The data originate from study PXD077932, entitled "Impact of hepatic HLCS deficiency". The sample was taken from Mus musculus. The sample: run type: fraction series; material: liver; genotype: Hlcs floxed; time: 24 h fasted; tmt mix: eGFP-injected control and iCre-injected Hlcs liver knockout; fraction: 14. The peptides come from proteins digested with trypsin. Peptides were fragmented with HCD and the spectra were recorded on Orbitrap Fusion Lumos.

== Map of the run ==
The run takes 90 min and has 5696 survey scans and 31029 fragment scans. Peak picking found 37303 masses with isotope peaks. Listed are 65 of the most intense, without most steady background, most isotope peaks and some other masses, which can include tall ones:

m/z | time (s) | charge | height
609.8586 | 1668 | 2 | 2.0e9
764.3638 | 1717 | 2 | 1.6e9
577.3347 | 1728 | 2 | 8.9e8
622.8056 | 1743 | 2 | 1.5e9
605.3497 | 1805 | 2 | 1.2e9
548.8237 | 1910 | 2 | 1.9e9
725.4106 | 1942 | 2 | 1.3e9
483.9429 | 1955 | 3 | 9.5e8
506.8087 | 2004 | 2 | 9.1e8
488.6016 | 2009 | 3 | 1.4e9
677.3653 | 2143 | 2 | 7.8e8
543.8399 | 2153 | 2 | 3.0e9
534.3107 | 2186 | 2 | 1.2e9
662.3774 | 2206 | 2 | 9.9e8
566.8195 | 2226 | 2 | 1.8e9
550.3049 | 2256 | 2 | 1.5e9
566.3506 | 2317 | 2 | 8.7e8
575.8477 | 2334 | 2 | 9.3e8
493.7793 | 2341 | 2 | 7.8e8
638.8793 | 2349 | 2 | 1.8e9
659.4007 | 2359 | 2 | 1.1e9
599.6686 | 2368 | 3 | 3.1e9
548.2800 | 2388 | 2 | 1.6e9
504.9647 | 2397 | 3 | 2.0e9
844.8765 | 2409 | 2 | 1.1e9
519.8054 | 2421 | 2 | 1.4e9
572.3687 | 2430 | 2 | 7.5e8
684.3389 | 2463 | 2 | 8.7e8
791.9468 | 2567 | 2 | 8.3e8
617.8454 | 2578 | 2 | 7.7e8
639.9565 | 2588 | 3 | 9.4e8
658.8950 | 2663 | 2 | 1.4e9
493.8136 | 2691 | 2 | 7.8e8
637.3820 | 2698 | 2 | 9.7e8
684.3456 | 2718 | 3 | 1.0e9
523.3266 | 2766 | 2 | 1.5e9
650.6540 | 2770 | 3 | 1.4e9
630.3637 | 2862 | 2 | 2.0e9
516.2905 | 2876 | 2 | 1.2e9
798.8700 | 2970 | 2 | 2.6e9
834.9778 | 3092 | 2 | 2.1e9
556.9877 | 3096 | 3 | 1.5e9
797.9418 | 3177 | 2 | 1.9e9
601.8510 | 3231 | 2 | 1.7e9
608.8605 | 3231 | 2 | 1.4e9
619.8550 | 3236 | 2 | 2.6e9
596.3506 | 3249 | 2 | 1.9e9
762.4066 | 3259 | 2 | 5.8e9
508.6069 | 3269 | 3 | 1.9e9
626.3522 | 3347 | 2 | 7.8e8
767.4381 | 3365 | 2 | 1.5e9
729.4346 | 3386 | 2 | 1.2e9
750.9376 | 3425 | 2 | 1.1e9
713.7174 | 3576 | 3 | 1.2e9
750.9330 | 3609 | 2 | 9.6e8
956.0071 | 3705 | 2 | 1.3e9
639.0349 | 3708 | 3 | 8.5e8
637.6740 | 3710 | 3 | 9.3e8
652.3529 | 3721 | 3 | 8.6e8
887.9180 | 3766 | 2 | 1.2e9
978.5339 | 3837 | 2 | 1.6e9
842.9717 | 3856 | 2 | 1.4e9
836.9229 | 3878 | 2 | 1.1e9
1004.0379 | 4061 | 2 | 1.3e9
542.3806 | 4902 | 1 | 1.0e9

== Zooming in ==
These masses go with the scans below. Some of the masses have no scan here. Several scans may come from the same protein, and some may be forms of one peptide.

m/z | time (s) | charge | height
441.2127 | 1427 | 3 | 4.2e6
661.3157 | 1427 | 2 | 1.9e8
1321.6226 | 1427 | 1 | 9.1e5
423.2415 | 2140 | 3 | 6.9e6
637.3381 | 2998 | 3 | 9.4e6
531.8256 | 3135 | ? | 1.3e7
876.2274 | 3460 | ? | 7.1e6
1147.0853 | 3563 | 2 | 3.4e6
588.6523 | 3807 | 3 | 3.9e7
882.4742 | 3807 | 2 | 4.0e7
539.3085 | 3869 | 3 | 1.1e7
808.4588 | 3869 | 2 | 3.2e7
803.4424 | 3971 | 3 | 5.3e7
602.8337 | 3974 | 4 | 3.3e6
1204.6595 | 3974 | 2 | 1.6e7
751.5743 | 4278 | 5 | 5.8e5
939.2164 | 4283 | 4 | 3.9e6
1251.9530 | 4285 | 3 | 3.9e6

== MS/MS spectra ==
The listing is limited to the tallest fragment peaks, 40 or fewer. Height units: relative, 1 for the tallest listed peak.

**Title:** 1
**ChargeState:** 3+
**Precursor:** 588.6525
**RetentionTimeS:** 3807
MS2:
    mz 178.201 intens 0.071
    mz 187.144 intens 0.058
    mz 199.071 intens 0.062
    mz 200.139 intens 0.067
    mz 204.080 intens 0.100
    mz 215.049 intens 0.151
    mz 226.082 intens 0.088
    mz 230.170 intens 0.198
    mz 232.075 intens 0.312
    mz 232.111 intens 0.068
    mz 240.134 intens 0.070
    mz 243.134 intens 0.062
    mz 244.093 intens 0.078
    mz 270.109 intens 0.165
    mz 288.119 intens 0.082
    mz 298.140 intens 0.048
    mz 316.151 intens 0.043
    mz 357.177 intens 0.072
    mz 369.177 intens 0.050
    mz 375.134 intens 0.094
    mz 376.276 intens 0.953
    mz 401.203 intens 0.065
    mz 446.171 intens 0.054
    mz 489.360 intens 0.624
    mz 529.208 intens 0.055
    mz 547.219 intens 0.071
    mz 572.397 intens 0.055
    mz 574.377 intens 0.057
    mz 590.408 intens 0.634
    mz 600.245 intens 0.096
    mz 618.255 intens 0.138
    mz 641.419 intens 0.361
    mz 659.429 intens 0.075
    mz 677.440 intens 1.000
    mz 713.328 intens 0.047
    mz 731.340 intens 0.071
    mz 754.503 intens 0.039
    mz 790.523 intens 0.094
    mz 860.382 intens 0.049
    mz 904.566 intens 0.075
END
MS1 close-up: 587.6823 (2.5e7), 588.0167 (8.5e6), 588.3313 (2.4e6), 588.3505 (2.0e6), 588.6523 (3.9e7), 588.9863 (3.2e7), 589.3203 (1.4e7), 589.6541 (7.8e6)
Peak labels: y1 376.276, y2 489.360, y3 590.408, y4 677.440, y5 790.523, y6 904.566, b2 232.075, b4 446.171, b5 547.219, b6 618.255, b7 731.340, b8 860.382, y3-H2O 572.397, y4-H2O 659.429, b5-H2O 529.208, b6-H2O 600.245, b7-H2O 713.328, a2 204.080, int(EN-H2O) 226.082, int(LE) 243.134, int(EN) 244.093, int(DTA-H2O) 270.109, int(DTA) 288.119, int(VDT-H2O) 298.140, int(VDT) 316.151, int(LEN) 357.177, int(C[Carbamidomethyl]VD) 375.134, int(DTAL) 401.203, tag ion 230.170
Best match: AC[Carbamidomethyl]VDTALENLSTLK[TMT6plex] [near certain, 99%]

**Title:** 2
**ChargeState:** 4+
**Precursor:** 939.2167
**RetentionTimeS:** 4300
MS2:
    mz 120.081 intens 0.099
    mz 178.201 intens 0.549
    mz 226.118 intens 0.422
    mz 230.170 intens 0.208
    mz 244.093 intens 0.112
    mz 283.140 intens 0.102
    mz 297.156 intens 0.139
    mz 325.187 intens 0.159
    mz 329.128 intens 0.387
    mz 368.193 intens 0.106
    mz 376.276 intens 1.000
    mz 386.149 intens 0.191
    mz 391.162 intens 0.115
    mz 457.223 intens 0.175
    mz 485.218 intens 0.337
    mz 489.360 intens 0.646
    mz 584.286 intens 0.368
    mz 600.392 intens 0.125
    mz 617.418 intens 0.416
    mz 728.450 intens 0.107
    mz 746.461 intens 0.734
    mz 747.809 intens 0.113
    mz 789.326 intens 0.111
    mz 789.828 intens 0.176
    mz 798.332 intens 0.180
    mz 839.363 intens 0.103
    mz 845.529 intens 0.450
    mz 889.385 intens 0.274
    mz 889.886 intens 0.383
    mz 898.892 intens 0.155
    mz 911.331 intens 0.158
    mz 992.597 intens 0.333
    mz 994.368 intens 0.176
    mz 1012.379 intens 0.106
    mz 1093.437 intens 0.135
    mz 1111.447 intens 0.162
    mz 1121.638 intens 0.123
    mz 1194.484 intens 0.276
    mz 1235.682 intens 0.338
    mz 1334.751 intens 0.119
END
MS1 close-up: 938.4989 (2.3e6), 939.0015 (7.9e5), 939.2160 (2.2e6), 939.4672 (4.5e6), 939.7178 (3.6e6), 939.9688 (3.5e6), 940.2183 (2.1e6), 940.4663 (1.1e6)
Peak labels: y1 376.276, y2 489.360, y3 617.418, y4 746.461, y5 845.529, y6 992.597, y7 1121.638, y8 1235.682, y9 1334.751, b3 329.128, b4 386.149, b5 485.218, b6 584.286, b14++ 747.809, b15++ 798.332, y3-NH3 600.392, y4-H2O 728.450, b15-H2O++ 789.326, b17-H2O++ 889.385, a5 457.223, int(PQ) 226.118, int(NE) 244.093, int(GPQ) 283.140, int(PQA) 297.156, int(PAGV) 325.187, int(PQAA) 368.193, int(NEF) 391.162, immonium F 120.081, tag ion 230.170, b15-H2O++ M+1 789.828, b17-H2O++ M+1 889.886
Best match: C[Carbamidomethyl]PAGVVPAC[Carbamidomethyl]HNSEDTVTISGPQAAVNEFVEQLK[TMT6plex] [very likely, 90%]

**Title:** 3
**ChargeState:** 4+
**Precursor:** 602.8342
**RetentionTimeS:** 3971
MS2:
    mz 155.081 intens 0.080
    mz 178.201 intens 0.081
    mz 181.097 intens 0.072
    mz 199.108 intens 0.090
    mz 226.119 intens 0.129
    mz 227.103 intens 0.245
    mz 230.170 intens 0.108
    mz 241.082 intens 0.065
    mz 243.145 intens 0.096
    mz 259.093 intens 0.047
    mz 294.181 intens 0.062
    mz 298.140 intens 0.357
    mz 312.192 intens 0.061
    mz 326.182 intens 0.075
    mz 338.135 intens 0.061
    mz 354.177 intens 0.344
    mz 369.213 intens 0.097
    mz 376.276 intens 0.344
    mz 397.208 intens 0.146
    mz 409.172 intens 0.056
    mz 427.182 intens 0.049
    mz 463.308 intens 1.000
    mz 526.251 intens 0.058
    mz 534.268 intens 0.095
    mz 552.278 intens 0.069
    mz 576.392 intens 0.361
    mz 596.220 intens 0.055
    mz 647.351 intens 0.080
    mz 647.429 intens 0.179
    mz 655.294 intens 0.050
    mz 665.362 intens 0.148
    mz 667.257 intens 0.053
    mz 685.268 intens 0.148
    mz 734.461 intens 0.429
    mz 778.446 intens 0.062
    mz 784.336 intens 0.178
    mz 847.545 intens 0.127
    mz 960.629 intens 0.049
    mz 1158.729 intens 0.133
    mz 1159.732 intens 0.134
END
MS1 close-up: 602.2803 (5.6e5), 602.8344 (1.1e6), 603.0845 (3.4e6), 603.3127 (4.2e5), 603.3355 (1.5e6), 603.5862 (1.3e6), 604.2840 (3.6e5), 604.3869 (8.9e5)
Peak labels: y1 376.276, y2 463.308, y3 576.392, y4 647.429, y5 734.461, y6 847.545, y7 960.629, y9 1158.729, b2 259.093, b6 685.268, b7 784.336, b2-H2O 241.082, b5-H2O 596.220, b6-H2O 667.257, int(PG) 155.081, int(PT-H2O) 181.097, int(PT) 199.108, int(QP) 226.119, int(EP) 227.103, int(PTL-H2O) 294.181, int(PEA) 298.140, int(PTL) 312.192, int(PGAQ) 354.177, int(PEAV) 397.208, int(EPEA) 427.182, int(PGAQPT) 552.278, tag ion 230.170, y9 M+1 1159.732
Best match: EEEPEAVLPGAQPTLISAISK[TMT6plex] [near certain, 99%]

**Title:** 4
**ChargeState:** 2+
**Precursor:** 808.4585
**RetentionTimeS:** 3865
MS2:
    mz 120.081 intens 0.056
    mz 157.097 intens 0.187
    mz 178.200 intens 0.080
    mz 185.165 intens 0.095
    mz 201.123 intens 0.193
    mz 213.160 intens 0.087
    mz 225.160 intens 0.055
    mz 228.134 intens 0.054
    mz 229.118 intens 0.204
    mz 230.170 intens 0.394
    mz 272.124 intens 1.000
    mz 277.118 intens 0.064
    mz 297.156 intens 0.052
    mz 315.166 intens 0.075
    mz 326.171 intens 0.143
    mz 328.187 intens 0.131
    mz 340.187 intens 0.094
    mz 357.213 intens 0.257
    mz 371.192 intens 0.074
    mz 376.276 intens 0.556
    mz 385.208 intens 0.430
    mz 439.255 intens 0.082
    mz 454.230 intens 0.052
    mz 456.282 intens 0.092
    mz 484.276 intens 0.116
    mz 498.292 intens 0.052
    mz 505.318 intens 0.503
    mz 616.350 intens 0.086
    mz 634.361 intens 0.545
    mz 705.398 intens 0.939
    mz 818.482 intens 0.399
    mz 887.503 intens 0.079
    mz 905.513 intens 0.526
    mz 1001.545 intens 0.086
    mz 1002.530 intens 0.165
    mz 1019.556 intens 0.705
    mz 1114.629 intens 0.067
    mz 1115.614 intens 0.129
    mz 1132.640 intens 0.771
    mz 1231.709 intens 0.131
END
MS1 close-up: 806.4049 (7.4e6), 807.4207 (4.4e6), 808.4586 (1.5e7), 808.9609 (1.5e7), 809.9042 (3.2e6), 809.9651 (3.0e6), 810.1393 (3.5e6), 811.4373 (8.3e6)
Peak labels: y1 376.276, y2 505.318, y3 634.361, y4 705.398, y5 818.482, y6 905.513, y7 1019.556, y8 1132.640, y9 1231.709, b2 157.097, b3 272.124, b4 385.208, b5 484.276, y3-H2O 616.350, y6-H2O 887.503, y7-H2O 1001.545, y7-NH3 1002.530, y8-H2O 1114.629, y8-NH3 1115.614, a4 357.213, a5 456.282, int(LV-CO) 185.165, int(SL) 201.123, int(LV) 213.160, int(LN) 228.134, int(DL) 229.118, int(LNS-H2O) 297.156, int(LNS) 315.166, int(VDL) 328.187, tag ion 230.170
Best match: GVDLVLNSLAEEK[TMT6plex] [near certain, 99%]

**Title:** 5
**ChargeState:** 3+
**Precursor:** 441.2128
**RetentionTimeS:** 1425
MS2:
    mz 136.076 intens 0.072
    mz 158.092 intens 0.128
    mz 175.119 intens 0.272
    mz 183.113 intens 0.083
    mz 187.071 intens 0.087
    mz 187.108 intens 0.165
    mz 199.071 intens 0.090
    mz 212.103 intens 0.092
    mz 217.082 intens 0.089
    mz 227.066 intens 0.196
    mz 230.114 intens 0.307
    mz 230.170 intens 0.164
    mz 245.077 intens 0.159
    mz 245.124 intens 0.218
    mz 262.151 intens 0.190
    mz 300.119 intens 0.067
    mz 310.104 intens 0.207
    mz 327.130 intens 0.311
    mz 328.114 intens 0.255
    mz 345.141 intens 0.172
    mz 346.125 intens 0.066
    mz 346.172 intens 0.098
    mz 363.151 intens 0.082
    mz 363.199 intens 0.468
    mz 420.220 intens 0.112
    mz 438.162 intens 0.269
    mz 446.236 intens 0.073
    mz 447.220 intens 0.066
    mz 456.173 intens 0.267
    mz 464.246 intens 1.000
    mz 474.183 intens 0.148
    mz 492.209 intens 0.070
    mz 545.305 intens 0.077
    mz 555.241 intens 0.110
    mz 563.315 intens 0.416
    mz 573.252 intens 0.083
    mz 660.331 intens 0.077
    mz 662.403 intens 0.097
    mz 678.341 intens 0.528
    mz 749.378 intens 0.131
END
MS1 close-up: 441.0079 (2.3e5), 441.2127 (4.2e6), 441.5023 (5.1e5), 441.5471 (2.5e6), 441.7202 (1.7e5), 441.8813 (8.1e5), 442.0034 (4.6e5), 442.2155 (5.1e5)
Peak labels: y1 175.119, y2 262.151, y3 363.199, y4 464.246, y5 563.315, y6 678.341, y7 749.378, b2 245.077, b3 346.125, b4 474.183, b5 573.252, y1-NH3 158.092, y2-NH3 245.124, y3-NH3 346.172, y4-H2O 446.236, y4-NH3 447.220, y5-H2O 545.305, y6-H2O 660.331, b2-H2O 227.066, b3-H2O 328.114, b4-H2O 456.173, b5-H2O 555.241, a2 217.082, int(AD) 187.071, int(TQ-H2O) 212.103, int(TQ) 230.114, int(DTQ-H2O) 327.130, int(DTQ) 345.141
Best match: EDTQVADVTTSR [near certain, 99%]

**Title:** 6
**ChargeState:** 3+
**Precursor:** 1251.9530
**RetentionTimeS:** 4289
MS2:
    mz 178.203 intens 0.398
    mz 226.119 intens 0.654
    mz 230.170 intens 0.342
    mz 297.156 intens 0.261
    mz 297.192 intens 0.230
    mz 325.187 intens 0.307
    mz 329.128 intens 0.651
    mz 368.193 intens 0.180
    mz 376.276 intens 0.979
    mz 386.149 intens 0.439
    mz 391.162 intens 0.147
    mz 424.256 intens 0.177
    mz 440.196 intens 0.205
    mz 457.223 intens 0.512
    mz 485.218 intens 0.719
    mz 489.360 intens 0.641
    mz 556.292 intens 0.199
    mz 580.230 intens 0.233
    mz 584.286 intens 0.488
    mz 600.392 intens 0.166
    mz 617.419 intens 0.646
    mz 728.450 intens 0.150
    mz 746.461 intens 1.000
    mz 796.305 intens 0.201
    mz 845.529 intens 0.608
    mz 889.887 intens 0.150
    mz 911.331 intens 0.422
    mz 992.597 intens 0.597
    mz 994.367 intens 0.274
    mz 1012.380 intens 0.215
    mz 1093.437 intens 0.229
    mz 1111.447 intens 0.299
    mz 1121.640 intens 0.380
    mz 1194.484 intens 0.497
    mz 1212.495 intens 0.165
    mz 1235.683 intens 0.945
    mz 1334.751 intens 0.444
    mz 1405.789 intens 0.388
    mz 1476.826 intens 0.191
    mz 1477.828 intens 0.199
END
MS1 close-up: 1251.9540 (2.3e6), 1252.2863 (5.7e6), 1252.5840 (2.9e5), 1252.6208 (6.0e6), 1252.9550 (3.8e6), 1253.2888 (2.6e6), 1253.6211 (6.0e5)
Same neutral mass as scan 2, in a different charge state and at about the same time. Recurring here: that scan's y2, y3, y4, y5, y6, y7, y8 and y9.
Peak labels: y1 376.276, y2 489.360, y3 617.419, y4 746.461, y5 845.529, y6 992.597, y7 1121.640, y8 1235.683, y9 1334.751, y10 1405.789, y11 1476.826, b3 329.128, b4 386.149, b5 485.218, b6 584.286, y3-NH3 600.392, y4-H2O 728.450, a5 457.223, a6 556.292, int(PQ) 226.119, int(PQA) 297.156, int(PAGV) 325.187, int(PQAA) 368.193, int(NEF) 391.162, int(PAGVV) 424.256, int(PAC[Carbamidomethyl]HN) 580.230, tag ion 230.170, y11 M+1 1477.828
Best match: C[Carbamidomethyl]PAGVVPAC[Carbamidomethyl]HNSEDTVTISGPQAAVNEFVEQLK[TMT6plex] [very likely, 90%]

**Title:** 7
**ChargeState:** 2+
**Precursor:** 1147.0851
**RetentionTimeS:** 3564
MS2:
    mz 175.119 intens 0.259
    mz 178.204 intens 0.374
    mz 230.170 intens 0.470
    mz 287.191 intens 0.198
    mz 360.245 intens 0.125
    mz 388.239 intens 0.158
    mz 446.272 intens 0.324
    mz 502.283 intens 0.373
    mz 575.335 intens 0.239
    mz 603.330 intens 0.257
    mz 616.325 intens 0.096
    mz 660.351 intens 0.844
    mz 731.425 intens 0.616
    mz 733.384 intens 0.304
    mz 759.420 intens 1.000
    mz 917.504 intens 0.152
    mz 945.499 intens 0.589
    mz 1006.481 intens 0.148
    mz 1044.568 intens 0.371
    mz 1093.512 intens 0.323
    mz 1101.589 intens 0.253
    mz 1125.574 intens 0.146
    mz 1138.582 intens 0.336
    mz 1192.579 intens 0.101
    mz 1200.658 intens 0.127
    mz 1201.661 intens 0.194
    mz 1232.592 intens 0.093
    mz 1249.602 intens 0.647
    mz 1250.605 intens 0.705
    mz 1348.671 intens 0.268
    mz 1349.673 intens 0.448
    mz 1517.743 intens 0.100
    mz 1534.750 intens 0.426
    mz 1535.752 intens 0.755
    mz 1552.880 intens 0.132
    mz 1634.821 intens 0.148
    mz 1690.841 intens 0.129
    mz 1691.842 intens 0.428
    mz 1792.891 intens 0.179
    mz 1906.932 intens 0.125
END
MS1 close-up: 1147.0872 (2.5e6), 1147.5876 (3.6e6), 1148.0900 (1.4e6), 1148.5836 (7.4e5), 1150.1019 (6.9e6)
Peak labels: y1 175.119, y4 446.272, y7 733.384, y10 1006.481, y11 1093.512, y12 1192.579, y13 1249.602, y14 1348.671, y15 1534.750, y17 1690.841, b1 287.191, b2 388.239, b3 502.283, b4 603.330, b5 660.351, b6 759.420, b7 945.499, b8 1044.568, b9 1101.589, b10 1200.658, a2 360.245, a4 575.335, a6 731.425, a7 917.504, p-NH3++ 1138.582, tag ion 230.170, y13 M+1 1250.605, y15 M+1 1535.752
Best match: [TMT6plex]-GTNTGVWVGVSGSEASEALSR [near certain, 99%]

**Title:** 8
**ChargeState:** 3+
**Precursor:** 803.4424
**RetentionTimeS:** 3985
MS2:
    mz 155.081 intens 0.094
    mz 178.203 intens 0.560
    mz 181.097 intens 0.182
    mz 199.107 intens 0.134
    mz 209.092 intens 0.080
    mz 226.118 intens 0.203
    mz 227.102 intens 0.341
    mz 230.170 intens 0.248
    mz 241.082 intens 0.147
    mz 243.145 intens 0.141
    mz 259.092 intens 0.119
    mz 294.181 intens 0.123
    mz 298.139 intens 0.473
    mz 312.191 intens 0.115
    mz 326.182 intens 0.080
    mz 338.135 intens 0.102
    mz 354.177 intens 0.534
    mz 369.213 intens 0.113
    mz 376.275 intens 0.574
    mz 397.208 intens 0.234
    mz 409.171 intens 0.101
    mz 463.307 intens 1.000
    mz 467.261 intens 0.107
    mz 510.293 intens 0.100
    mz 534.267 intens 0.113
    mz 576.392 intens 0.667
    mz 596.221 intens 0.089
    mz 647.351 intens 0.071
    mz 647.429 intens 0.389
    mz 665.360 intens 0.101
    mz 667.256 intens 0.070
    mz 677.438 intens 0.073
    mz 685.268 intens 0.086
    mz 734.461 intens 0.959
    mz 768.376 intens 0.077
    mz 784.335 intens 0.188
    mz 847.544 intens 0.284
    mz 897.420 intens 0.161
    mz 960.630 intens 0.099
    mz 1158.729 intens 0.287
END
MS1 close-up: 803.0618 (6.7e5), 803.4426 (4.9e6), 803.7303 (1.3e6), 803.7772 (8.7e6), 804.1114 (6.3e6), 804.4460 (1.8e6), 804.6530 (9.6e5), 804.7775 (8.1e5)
Same neutral mass as scan 3, in a different charge state and at about the same time. The peaks in common include scan 3's y1, y2, y3, y4, y5, y6, y7 and y9.
Peak labels: y1 376.275, y2 463.307, y3 576.392, y4 647.429, y5 734.461, y6 847.544, y7 960.630, y9 1158.729, b2 259.092, b6 685.268, b7 784.335, b8 897.420, b2-H2O 241.082, b5-H2O 596.221, b6-H2O 667.256, int(PG) 155.081, int(PT-H2O) 181.097, int(PT) 199.107, int(EP-H2O) 209.092, int(QP) 226.118, int(EP) 227.102, int(PTL-H2O) 294.181, int(PEA) 298.139, int(PTL) 312.191, int(PGAQ) 354.177, int(PEAV) 397.208, int(PEAVL) 510.293, tag ion 230.170
Best match: EEEPEAVLPGAQPTLISAISK[TMT6plex] [near certain, 99%]

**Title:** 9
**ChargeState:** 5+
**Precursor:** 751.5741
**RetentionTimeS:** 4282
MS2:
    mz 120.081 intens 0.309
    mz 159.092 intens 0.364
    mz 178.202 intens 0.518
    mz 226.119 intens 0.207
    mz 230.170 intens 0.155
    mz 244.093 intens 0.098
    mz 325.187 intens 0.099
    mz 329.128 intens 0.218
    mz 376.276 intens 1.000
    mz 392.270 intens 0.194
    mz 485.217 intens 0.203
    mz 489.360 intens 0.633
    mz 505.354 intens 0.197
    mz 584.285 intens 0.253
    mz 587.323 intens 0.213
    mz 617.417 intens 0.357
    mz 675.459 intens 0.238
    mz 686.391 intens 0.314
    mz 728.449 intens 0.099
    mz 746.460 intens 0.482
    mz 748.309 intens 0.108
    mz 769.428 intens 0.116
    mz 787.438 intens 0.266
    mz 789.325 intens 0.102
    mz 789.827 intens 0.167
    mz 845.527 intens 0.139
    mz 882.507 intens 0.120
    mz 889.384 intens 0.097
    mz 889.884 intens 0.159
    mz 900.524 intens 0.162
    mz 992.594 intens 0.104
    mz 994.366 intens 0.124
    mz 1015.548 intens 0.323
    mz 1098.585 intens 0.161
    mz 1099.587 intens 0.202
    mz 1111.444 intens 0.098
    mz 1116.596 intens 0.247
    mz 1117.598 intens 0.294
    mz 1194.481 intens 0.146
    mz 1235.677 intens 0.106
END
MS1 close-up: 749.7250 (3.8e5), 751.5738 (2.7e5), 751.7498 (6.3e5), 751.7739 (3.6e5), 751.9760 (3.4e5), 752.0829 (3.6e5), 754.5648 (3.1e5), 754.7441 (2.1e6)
The same neutral mass as scan 6, in a different charge state and at about the same time. The peaks in common include that scan's b6, y1, y2, y3, y4, y5, y6 and y8.
Peak labels: y1 376.276, y2 489.360, y3 617.417, y4 746.460, y5 845.527, y6 992.594, y8 1235.677, b3 329.128, b5 485.217, b6 584.285, y4-H2O 728.449, b15-H2O++ 789.325, b17-H2O++ 889.384, b17-NH3++ 889.884, int(PQ) 226.119, int(NE) 244.093, int(PAGV) 325.187, immonium F 120.081, tag ion 230.170, b15-H2O++ M+1 789.827
Best match: C[Carbamidomethyl]PAGVVPAC[Carbamidomethyl]HNSEDTVTISGPQAAVNEFVEQLK[TMT6plex] [very likely, 90%]

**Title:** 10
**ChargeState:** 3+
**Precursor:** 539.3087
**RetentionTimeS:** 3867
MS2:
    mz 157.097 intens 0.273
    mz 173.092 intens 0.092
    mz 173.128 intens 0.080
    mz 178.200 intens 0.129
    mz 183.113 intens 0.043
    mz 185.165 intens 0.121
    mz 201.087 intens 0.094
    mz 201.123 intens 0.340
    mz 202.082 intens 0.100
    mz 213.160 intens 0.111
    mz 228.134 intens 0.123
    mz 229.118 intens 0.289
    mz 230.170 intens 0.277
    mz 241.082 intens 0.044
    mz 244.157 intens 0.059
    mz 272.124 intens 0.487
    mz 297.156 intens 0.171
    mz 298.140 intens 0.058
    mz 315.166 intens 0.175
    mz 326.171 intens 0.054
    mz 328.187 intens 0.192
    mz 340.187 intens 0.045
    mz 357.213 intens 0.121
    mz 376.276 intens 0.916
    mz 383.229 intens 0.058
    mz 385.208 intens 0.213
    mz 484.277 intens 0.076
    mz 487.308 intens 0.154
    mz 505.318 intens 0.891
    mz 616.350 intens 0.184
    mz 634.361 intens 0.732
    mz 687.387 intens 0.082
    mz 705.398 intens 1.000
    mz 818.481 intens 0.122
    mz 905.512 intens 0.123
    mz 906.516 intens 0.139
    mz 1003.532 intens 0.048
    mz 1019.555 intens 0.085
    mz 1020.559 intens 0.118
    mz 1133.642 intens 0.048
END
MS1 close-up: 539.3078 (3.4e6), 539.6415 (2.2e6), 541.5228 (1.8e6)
Same neutral mass as scan 4, in a different charge state and at about the same time. The peaks in common include scan 4's b5, y1, y2, y3, y4, y5, y6 and y7.
Peak labels: y1 376.276, y2 505.318, y3 634.361, y4 705.398, y5 818.481, y6 905.512, y7 1019.555, b2 157.097, b3 272.124, b4 385.208, b5 484.277, y2-H2O 487.308, y2-H2O++ 244.157, y3-H2O 616.350, y4-H2O 687.387, a4 357.213, int(AE-CO) 173.092, int(SL-CO) 173.128, int(SL-H2O) 183.113, int(LV-CO) 185.165, int(AE) 201.087, int(SL) 201.123, int(NS) 202.082, int(LV) 213.160, int(LN) 228.134, int(DL) 229.118, int(LNS-H2O) 297.156, int(LNS) 315.166, int(VDL) 328.187, tag ion 230.170, y6 M+1 906.516
Best match: GVDLVLNSLAEEK[TMT6plex] [near certain, 99%]

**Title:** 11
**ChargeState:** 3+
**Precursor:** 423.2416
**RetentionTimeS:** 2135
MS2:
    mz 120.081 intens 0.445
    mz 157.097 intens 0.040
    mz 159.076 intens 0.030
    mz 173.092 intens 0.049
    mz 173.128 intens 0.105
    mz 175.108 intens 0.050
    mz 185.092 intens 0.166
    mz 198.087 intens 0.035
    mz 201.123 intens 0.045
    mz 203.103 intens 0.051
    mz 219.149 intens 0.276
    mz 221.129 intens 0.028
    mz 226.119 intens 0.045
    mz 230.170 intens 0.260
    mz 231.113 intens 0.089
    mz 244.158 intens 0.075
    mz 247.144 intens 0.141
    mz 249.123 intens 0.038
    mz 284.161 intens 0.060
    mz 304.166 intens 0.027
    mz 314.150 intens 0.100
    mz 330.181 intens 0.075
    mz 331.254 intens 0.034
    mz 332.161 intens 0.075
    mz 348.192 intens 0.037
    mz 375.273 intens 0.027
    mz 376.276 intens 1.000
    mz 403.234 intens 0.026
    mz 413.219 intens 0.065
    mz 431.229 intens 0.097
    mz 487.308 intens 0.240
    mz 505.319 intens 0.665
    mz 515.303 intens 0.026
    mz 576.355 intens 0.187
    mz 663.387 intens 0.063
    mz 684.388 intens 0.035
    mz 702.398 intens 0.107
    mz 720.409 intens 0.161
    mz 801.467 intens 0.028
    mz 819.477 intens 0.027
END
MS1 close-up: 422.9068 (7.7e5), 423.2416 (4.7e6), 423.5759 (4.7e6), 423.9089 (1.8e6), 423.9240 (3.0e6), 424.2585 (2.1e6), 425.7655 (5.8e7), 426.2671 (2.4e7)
Peak labels: y1 376.276, y2 505.319, y3 576.355, y4 663.387, y5 720.409, y6 819.477, b2 247.144, b3 348.192, y2-H2O 487.308, y2-H2O++ 244.158, y5-H2O 702.398, y6-H2O 801.467, b3-H2O 330.181, b4-H2O 431.229, a2 219.149, int(VG) 157.097, int(SA) 159.076, int(TV-CO) 173.128, int(TT-CO) 175.108, int(TT-H2O) 185.092, int(TV) 201.123, int(TT) 203.103, int(FT-CO) 221.129, int(FT-H2O) 231.113, int(FT) 249.123, immonium F 120.081, tag ion 230.170
Best match: VFTTVGSAEK[TMT6plex] [near certain, 99%]

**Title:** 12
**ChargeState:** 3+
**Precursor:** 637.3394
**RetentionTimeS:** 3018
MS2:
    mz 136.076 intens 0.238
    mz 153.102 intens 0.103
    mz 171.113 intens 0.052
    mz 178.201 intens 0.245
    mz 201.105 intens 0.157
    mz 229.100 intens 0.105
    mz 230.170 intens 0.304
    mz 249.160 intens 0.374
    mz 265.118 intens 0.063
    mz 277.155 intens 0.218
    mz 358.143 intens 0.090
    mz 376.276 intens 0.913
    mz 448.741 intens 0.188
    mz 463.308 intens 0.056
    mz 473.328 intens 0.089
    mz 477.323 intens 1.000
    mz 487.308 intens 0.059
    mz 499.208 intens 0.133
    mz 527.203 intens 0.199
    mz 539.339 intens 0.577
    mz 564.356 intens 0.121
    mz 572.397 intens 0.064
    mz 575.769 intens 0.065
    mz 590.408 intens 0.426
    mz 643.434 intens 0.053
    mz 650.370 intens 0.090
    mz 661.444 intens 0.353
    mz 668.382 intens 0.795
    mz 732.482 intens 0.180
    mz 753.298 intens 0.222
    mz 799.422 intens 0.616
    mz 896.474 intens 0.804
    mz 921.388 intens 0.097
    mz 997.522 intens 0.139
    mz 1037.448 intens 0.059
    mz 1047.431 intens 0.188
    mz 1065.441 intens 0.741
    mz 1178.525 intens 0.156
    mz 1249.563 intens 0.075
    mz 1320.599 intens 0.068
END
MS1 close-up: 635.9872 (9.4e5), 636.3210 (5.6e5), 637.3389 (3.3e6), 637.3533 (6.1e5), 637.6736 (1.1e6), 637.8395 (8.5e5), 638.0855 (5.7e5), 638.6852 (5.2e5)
Peak labels: y1 376.276, y2 477.323, y3 590.408, y4 661.444, y5 732.482, b5 527.203, b7 753.298, b9 921.388, b11 1065.441, b12 1178.525, b13 1249.563, b14 1320.599, y3-H2O 572.397, y4-H2O 643.434, b11-H2O 1047.431, a5 499.208, a11 1037.448, int(GL) 171.113, tag ion 230.170
Best match: SNMGHPEPASGLAALTK[TMT6plex] [near certain, 99%]

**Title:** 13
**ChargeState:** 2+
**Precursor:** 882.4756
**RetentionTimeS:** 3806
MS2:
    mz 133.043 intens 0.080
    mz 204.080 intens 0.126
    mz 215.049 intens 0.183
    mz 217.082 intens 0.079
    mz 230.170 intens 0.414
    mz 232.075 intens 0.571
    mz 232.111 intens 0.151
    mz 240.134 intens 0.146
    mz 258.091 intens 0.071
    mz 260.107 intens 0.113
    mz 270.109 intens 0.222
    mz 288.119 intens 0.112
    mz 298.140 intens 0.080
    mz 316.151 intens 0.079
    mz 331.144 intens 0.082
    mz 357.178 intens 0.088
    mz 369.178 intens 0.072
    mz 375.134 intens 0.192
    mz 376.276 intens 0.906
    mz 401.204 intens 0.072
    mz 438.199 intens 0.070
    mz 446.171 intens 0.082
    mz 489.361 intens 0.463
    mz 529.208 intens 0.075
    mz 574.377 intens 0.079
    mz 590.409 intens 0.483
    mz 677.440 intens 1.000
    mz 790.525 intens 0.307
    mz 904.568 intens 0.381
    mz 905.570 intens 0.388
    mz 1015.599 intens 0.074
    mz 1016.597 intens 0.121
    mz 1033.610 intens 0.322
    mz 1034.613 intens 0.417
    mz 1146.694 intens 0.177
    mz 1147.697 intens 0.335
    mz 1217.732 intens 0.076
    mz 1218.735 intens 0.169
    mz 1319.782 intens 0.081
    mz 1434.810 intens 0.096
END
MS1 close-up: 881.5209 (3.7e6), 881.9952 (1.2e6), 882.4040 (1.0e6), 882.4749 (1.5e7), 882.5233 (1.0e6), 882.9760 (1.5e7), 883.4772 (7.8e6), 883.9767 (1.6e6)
Same neutral mass as scan 1, in a different charge state and at about the same time. Shared peaks include that scan's b2, b4, y1, y2, y3, y4, y5 and y6.
Peak labels: y1 376.276, y2 489.361, y3 590.409, y4 677.440, y5 790.525, y6 904.568, y7 1033.610, y8 1146.694, y9 1217.732, b2 232.075, b3 331.144, b4 446.171, y7-H2O 1015.599, b5-H2O 529.208, a2 204.080, int(DT) 217.082, int(C[Carbamidomethyl]V-CO) 232.111, int(C[Carbamidomethyl]V) 260.107, int(DTA-H2O) 270.109, int(DTA) 288.119, int(VDT-H2O) 298.140, int(VDT) 316.151, int(LEN) 357.178, int(C[Carbamidomethyl]VD) 375.134, int(DTAL) 401.204, immonium C(cam) 133.043, tag ion 230.170, y6 M+1 905.570, y7 M+1 1034.613
Best match: AC[Carbamidomethyl]VDTALENLSTLK[TMT6plex] [near certain, 99%]

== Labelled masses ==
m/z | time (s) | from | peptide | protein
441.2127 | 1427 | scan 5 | EDTQVADVTTSR | Fasn
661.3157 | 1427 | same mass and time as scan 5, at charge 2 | EDTQVADVTTSR | Fasn
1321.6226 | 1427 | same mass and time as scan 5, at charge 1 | EDTQVADVTTSR | Fasn
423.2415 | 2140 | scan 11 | VFTTVGSAEK[TMT6plex] | Fasn
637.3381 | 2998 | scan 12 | SNMGHPEPASGLAALTK[TMT6plex] | Fasn
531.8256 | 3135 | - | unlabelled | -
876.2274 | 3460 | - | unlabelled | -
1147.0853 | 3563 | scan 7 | [TMT6plex]-GTNTGVWVGVSGSEASEALSR | Fasn
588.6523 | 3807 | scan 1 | AC[Carbamidomethyl]VDTALENLSTLK[TMT6plex] | Fasn
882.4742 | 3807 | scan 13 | AC[Carbamidomethyl]VDTALENLSTLK[TMT6plex] | Fasn
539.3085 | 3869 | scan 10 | GVDLVLNSLAEEK[TMT6plex] | Fasn
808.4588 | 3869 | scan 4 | GVDLVLNSLAEEK[TMT6plex] | Fasn
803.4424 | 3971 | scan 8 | EEEPEAVLPGAQPTLISAISK[TMT6plex] | Fasn
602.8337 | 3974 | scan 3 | EEEPEAVLPGAQPTLISAISK[TMT6plex] | Fasn
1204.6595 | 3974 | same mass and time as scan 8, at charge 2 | EEEPEAVLPGAQPTLISAISK[TMT6plex] | Fasn
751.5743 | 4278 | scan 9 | C[Carbamidomethyl]PAGVVPAC[Carbamidomethyl]HNSEDTVTISGPQAAVNEFVEQLK[TMT6plex] | Fasn
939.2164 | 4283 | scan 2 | C[Carbamidomethyl]PAGVVPAC[Carbamidomethyl]HNSEDTVTISGPQAAVNEFVEQLK[TMT6plex] | Fasn
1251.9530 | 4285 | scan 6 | C[Carbamidomethyl]PAGVVPAC[Carbamidomethyl]HNSEDTVTISGPQAAVNEFVEQLK[TMT6plex] | Fasn

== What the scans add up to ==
- Scans 1, 2, 3, 4, 5, 6, 7, 8, 9, 10, 11, 12 and 13: 8 peptides of Fatty acid synthase (Fasn, P19096). These scans cover residues 102-122, 327-343, 634-666, 1072-1083, 1221-1234, 1688-1697, 1733-1745 and 1851-1871 of its 2504 residues.